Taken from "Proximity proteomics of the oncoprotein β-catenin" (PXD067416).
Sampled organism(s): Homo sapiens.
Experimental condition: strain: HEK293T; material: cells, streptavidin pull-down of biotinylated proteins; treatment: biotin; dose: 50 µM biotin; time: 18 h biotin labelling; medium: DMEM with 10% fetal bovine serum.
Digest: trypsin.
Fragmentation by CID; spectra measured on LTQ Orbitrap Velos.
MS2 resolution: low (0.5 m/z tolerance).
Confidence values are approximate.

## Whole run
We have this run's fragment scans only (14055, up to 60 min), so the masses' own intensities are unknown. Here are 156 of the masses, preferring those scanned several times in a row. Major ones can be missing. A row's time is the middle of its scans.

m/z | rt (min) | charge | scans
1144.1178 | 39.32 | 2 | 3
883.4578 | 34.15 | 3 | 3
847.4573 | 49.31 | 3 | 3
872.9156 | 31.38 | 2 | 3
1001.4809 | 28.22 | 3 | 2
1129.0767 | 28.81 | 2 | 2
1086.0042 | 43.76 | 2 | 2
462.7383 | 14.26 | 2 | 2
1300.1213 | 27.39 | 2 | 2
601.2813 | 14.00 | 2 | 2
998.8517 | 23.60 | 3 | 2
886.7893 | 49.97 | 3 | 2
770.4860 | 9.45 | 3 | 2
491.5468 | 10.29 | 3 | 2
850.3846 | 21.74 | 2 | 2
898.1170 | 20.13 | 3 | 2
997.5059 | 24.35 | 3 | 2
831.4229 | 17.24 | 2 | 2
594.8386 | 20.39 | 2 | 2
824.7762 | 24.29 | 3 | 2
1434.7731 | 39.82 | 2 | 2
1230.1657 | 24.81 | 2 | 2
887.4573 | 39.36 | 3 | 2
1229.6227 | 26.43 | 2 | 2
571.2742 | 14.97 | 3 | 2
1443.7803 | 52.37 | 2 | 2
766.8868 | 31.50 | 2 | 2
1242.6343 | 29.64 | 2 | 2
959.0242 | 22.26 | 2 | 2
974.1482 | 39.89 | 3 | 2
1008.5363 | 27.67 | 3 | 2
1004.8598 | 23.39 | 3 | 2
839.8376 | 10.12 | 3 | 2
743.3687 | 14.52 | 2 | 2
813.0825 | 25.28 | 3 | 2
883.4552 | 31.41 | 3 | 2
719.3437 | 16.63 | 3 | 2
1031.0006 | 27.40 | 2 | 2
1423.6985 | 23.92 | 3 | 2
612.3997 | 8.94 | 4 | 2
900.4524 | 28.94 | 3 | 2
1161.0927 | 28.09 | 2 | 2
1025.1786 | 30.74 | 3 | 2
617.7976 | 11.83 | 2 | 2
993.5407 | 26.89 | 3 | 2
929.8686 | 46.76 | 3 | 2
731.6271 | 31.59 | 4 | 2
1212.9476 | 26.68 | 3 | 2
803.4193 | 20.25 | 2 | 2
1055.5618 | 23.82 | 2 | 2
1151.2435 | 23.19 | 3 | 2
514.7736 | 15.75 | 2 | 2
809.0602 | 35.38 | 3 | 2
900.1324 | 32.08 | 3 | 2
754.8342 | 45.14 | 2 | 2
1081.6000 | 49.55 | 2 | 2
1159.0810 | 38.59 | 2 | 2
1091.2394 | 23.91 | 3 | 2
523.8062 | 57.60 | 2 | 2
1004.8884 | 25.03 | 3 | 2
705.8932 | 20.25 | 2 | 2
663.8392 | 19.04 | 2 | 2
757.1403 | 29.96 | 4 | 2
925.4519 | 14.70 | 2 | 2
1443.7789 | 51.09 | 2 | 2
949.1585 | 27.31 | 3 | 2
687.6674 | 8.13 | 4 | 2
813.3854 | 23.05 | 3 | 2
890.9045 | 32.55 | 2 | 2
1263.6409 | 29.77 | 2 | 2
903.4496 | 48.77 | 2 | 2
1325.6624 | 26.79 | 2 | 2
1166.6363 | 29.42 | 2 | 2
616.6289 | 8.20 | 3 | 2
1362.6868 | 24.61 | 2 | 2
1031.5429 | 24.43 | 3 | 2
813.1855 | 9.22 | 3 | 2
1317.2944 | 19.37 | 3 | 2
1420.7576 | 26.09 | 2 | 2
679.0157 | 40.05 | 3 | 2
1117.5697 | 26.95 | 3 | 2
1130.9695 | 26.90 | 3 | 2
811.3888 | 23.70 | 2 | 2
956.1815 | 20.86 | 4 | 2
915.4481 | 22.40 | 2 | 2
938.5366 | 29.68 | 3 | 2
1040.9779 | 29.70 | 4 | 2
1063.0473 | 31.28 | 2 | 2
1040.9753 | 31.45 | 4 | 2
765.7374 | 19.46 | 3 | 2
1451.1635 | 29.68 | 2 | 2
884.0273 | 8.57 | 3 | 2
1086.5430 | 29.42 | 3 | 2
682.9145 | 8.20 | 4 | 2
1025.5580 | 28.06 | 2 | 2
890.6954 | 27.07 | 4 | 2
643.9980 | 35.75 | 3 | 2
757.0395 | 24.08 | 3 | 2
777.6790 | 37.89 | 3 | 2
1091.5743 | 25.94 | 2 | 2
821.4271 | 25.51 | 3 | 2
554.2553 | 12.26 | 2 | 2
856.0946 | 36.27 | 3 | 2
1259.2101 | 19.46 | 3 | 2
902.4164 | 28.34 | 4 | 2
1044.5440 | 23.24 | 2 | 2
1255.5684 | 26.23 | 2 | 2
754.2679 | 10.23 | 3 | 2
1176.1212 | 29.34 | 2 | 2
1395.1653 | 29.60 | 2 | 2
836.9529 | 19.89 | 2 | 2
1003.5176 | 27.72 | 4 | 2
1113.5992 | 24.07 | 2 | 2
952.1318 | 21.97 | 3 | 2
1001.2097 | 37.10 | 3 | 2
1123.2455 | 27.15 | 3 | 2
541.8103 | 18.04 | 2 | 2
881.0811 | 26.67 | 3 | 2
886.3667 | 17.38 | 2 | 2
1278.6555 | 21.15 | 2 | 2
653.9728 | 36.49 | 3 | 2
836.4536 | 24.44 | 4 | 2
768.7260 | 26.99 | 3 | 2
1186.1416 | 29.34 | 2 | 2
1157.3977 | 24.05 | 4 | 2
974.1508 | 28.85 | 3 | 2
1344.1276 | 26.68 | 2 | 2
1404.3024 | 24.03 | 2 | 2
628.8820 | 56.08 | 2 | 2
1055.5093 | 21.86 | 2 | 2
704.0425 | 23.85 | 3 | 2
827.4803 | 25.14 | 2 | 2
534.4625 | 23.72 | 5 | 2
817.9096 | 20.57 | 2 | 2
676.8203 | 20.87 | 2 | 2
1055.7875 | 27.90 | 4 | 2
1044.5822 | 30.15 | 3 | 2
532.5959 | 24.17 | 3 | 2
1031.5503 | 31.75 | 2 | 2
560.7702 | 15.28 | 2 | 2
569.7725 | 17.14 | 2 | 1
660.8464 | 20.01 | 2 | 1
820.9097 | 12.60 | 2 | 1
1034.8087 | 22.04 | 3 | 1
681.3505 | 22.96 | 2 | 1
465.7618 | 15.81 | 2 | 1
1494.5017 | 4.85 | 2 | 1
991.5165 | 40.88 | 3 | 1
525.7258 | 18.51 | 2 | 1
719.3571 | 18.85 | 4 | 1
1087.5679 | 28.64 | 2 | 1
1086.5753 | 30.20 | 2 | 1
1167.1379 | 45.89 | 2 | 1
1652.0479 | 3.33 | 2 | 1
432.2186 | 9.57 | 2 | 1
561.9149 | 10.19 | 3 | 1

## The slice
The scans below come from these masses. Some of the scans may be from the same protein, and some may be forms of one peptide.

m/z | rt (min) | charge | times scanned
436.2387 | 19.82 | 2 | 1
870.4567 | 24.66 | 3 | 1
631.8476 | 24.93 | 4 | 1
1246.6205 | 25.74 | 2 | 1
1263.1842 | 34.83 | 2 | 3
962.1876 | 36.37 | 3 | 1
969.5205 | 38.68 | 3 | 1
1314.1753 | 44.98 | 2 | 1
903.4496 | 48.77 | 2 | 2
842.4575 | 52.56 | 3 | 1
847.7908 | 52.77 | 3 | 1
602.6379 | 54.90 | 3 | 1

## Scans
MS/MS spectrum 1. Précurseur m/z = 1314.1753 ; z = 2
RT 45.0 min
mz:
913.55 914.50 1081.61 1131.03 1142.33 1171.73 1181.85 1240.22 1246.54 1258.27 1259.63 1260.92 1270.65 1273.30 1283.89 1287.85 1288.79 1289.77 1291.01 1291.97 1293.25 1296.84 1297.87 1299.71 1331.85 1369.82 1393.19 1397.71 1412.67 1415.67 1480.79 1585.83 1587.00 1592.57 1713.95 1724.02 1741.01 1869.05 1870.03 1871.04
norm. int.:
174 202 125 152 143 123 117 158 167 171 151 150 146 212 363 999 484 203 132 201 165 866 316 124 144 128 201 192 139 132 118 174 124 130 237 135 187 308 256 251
Peak assignments: b8 at 913.55; y16^2 at 914.50; b10-17 at 1081.61; a12 at 1369.82; b12 at 1397.71; b13-18 at 1480.79; y14 at 1585.83; y14 isotope at 1587.00; y15 at 1713.95; b16 at 1869.05; b16 isotope at 1870.03
Sequence: RVEESVVNQGWITLQEAGINLDR at M+1 [0.25]; RVEESVVNQGWITLQ[+0.9840]EAGINLDR [0.20]; RVEESVVNQGWITLQEAGIN[+0.9840]LDR [0.05]; RVEESVVN[+0.9840]QGWITLQEAGINLDR [0.05]

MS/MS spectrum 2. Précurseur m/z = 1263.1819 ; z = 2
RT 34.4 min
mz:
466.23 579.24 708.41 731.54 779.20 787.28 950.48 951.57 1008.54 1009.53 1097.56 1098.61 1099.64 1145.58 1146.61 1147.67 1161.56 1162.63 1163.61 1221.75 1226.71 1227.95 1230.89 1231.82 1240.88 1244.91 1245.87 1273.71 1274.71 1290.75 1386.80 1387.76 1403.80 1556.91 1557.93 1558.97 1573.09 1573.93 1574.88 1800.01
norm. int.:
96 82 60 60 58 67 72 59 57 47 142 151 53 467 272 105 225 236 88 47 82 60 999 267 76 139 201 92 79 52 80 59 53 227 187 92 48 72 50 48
Peak assignments: b5-17 at 466.23; b6-17 at 579.24; b7-17 at 708.41; y7 at 731.54; y14^2 at 779.20; b9-18 at 950.48; b10-17 at 1008.54; y10 at 1145.58; y10 isotope at 1146.61; y11 at 1273.71; y11 isotope at 1274.71; y12 at 1386.80; y12 isotope at 1387.76; y14 at 1556.91; y14 isotope at 1557.93; y16 at 1800.01
Sequence: QGALLLEQDGIIKPWMGGEISLR at M+1 [0.80]

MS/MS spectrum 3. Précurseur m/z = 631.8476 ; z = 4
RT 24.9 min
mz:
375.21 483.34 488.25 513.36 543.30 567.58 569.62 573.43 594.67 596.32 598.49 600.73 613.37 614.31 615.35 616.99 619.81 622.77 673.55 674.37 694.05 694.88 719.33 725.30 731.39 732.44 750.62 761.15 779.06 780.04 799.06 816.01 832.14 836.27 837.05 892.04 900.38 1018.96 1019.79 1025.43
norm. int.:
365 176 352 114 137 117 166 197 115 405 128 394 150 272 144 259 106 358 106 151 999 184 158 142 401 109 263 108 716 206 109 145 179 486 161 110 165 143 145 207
Peak assignments: y3 at 375.21; b5 at 483.34; y4 at 488.25; y10^2 at 573.43; b6 at 596.32; y16^3 at 600.73; y6 at 674.37; y12^2 at 694.05; y19^3 at 719.33; b7 at 725.30; y7 at 731.39; y7 isotope at 732.44; y13^2 at 750.62; y14^2 at 779.06; b15^2 at 832.14; y15^2 at 836.27; y16^2 at 900.38; b19^2 at 1018.96; b10 at 1025.43
Sequence: QGALLLEQDGIIKPWMGGEISLR [0.99]

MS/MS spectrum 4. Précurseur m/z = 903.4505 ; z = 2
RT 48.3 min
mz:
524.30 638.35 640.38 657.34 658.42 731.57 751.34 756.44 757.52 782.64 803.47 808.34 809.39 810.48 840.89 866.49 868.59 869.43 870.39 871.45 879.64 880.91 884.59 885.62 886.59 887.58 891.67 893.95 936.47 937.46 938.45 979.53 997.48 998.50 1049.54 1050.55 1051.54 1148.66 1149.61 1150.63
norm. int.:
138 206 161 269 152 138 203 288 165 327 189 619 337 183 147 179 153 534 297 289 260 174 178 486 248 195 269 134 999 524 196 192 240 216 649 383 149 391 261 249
Peak assignments: y4 at 524.30; y5 at 638.35; b7-17 at 640.38; b7 at 657.34; b7 isotope at 658.42; y6 at 751.34; b8 at 756.44; b8 isotope at 757.52; y7 at 808.34; y7 isotope at 809.39; b9 at 869.43; b9 isotope at 870.39; y8 at 879.64; precursor-18^2 at 893.95; y9 at 936.47; y9 isotope at 937.46; b11-18 at 979.53; b11 at 997.48; y10 at 1049.54; y10 isotope at 1050.55; y11 at 1148.66
Sequence: TGDAAQIVIGAGINMAM[+15.9949]R at M+1 [0.50]; TGDAAQ[+0.9840]IVIGAGINMAM[+15.9949]R [0.20]; TGDAAQ[+0.9840]IVIGAGINM[+15.9949]AMR [0.15]

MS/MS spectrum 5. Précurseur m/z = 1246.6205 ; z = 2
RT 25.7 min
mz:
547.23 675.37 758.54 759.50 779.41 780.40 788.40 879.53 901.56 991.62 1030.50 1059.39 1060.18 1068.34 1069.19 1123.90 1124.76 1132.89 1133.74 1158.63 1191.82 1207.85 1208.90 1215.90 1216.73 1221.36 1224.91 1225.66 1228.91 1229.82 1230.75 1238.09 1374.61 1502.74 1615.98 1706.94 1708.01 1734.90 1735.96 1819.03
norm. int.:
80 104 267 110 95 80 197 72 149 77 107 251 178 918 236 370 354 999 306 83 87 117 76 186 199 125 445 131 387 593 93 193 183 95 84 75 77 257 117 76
Peak assignments: no assignments
Sequence: none found

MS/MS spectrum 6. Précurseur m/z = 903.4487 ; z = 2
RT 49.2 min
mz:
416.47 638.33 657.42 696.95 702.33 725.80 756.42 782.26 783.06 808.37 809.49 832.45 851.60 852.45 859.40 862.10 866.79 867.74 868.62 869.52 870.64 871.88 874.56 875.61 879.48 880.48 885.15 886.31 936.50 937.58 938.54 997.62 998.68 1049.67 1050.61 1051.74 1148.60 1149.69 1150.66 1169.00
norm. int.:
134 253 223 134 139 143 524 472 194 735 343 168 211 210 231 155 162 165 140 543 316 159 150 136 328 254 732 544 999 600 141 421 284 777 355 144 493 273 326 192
Peak assignments: y5 at 638.33; b7 at 657.42; b8 at 756.42; y7 at 808.37; y7 isotope at 809.49; b9-18 at 851.60; b9 at 869.52; b9 isotope at 870.64; y8 at 879.48; y9 at 936.50; y9 isotope at 937.58; b11 at 997.62; b11 isotope at 998.68; y10 at 1049.67; y10 isotope at 1050.61; y11 at 1148.60; b13-17 at 1150.66
Sequence: TGDAAQIVIGAGINM[+15.9949]AMR at M+1 [0.35]

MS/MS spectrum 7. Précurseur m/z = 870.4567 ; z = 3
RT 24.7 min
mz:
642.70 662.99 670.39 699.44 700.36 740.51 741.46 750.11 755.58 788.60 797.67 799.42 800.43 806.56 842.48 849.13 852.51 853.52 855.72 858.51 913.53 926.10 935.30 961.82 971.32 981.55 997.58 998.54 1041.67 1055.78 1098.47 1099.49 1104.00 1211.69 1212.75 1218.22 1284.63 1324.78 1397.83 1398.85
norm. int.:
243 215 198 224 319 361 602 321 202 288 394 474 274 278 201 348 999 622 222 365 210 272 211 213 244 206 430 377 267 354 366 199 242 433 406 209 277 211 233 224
Peak assignments: b11^2 at 642.70; y6 at 670.39; b12^2 at 699.44; b6 at 700.36; y7 at 741.46; b13^2 at 750.11; b14-18^2 at 797.67; b7 at 799.42; b7 isotope at 800.43; b14^2 at 806.56; y15^2 at 849.13; b8 at 913.53; b16-18^2 at 926.10; b16^2 at 935.30; y9-17 at 981.55; y9 at 998.54; b9 at 1041.67; b19^2 at 1055.78; b10 at 1098.47; b10 isotope at 1099.49; b20^2 or y20-18^2 at 1104.00; b22^2 or y22-18^2 at 1218.22; b11 at 1284.63; b12 at 1397.83; b12 isotope at 1398.85
Sequence: RVEESVVNQGWITLQEAGIN[-17.0265]LDR [0.75]

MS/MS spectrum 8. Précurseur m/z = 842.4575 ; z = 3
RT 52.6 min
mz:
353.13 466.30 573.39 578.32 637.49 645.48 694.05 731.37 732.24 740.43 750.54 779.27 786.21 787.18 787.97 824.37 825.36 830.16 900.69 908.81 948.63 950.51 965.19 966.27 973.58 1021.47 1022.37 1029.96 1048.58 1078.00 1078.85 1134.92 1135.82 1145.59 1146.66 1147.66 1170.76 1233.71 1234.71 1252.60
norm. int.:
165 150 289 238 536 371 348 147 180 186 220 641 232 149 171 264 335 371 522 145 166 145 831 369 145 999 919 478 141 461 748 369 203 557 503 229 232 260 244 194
Peak assignments: b4-17 at 353.13; b5-17 at 466.30; y10^2 at 573.39; b6-18 at 578.32; y11^2 at 637.49; y12^2 at 694.05; y7 at 731.37; y13^2 at 750.54; y14^2 at 779.27; y16^2 at 900.69; b9-18 at 950.51; y17^2 at 965.19; y18^2 at 1021.47; y9 at 1048.58; y19^2 at 1078.00; y20^2 at 1134.92; y10 at 1145.59; y10 isotope at 1146.66; b12-18 at 1233.71; b12-18 isotope at 1234.71
Sequence: QGALLLEQDGIIKPWMGGEISLR at M+1 [0.85]

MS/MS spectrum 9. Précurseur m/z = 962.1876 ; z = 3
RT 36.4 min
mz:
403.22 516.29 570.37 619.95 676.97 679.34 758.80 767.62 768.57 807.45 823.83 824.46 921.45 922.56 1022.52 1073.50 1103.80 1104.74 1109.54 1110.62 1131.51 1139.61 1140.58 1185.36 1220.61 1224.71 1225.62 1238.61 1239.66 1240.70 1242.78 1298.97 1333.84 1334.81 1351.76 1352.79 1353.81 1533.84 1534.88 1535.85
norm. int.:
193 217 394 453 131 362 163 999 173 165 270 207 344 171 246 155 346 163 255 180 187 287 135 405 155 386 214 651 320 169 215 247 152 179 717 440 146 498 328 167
Peak assignments: y3 at 403.22; y4 at 516.29; b12^2 at 570.37; b13^2 at 619.95; y5 at 679.34; y13^2 at 767.62; y6 at 807.45; y14^2 at 823.83; y7 at 921.45; y7 isotope at 922.56; y8 at 1022.52; b22^2 at 1103.80; y9 at 1109.54; y9 isotope at 1110.62; b12 at 1139.61; b12 isotope at 1140.58; b23^2 at 1185.36; b13-18 at 1220.61; y10 at 1224.71; y10 isotope at 1225.62; b13 at 1238.61; b13 isotope at 1239.66; b14 at 1351.76; b14 isotope at 1352.79; y13 at 1533.84; y13 isotope at 1534.88
Sequence: QILGQLDGGSVAVLPVIDSTNQYLLDR [0.90]

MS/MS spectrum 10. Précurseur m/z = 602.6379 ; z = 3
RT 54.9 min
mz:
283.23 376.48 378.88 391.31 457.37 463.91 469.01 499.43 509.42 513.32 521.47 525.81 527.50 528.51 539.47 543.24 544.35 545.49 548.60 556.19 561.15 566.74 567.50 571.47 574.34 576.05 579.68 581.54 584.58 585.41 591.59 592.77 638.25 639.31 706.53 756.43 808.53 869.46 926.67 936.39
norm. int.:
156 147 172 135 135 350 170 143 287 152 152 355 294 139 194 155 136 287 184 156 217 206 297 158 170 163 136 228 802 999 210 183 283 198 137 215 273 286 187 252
Peak assignments: b10^2 at 463.91; y9^2 at 469.01; b11^2 at 499.43; b13^2 at 584.58; y5 at 638.25; b8 at 756.43; y7 at 808.53; b9 at 869.46; y9 at 936.39
Sequence: TGDAAQIVIGAGINMAM[+15.9949]R at M+1 [0.30]; TGDAAQIVIGAGIN[+0.9840]MAM[+15.9949]R [0.10]

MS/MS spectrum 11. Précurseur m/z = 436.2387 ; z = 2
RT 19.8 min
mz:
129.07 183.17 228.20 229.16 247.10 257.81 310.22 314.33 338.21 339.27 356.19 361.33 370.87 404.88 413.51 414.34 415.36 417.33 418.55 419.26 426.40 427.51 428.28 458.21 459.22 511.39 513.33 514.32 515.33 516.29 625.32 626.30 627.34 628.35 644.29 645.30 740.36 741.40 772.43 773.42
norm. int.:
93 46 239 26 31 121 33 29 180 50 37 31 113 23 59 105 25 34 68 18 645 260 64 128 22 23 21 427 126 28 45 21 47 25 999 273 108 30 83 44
Peak assignments: b2 at 228.20; y2 at 247.10; b6^2 at 370.87; b3 at 414.34; b3 isotope at 415.36; y4 at 458.21; y4 isotope at 459.22; b4 at 511.39; b5 at 625.32; y5-17 at 627.34; y5-17 isotope at 628.35; y5 at 644.29; y5 isotope at 645.30; b6 at 740.36; b6 isotope at 741.40; y6 at 772.43; y6 isotope at 773.42
Sequence: VKWPNDL [0.99]

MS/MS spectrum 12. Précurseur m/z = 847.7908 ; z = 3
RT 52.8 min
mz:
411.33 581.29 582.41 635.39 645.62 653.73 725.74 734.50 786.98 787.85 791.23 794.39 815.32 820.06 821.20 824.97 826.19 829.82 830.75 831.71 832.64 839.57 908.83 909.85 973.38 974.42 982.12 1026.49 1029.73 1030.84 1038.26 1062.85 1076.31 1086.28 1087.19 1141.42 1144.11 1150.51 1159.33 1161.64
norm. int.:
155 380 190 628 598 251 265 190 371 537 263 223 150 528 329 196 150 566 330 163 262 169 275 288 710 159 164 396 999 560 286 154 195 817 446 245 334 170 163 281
Peak assignments: y10^2 at 581.29; y11^2 at 645.62; y14^2 at 786.98; y16^2 at 908.83; y17^2 at 973.38; y18^2 at 1029.73; y19^2 at 1086.28; y10 at 1161.64
Sequence: QGALLLEQDGIIKPWM[+15.9949]GGEISLR at M+1 [0.65]; QGALLLEQ[+0.9840]DGIIKPWM[+15.9949]GGEISLR [0.15]; Q[+0.9840]GALLLEQDGIIKPWM[+15.9949]GGEISLR [0.05]

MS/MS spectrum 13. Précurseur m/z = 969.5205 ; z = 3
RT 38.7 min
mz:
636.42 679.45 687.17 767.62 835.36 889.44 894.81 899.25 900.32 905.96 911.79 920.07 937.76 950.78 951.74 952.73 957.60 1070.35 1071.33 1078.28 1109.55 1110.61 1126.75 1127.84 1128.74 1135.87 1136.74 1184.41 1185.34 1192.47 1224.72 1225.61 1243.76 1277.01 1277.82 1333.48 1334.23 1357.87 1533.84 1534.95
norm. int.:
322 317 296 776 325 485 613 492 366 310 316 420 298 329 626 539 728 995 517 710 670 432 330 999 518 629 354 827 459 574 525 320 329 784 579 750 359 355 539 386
Peak assignments: no assignments
Sequence: unidentified

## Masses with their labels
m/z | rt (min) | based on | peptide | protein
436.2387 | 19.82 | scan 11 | VKWPNDL | birA of Escherichia coli, a contaminant
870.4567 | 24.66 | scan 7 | RVEESVVNQGWITLQEAGIN[-17.0265]LDR (uncertain) | birA of Escherichia coli, a contaminant, if the peptide is right
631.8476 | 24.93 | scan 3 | QGALLLEQDGIIKPWMGGEISLR | birA of Escherichia coli, a contaminant
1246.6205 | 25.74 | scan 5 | unlabelled | -
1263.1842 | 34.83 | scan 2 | QGALLLEQDGIIKPWMGGEISLR at M+1 (uncertain) | birA of Escherichia coli, a contaminant, if the peptide is right
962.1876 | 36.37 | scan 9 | QILGQLDGGSVAVLPVIDSTNQYLLDR | birA of Escherichia coli, a contaminant
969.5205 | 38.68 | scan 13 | unlabelled | -
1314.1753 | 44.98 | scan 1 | RVEESVVNQGWITLQEAGINLDR at M+1 (only a guess) | birA of Escherichia coli, a contaminant, if the peptide is right
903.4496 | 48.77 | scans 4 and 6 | TGDAAQIVIGAGINMAM[+15.9949]R at M+1 (modification uncertain) | birA of Escherichia coli, a contaminant
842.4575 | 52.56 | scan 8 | QGALLLEQDGIIKPWMGGEISLR at M+1 | birA of Escherichia coli, a contaminant
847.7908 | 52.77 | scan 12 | QGALLLEQDGIIKPWM[+15.9949]GGEISLR at M+1 (modification uncertain) | birA of Escherichia coli, a contaminant
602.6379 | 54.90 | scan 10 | TGDAAQIVIGAGINMAM[+15.9949]R at M+1 (only a guess) | birA of Escherichia coli, a contaminant, if the peptide is right

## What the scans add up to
- Scans 3, 4, 8, 9, 11 and 12: 4 peptides of Bifunctional ligase/repressor BirA (birA, P06709, Escherichia coli), a common contaminant. These scans cover residues 71-97, 171-177, 195-212 and 295-317 of its 321 residues. Scans 1, 2, 6, 7 and 10 may belong here too.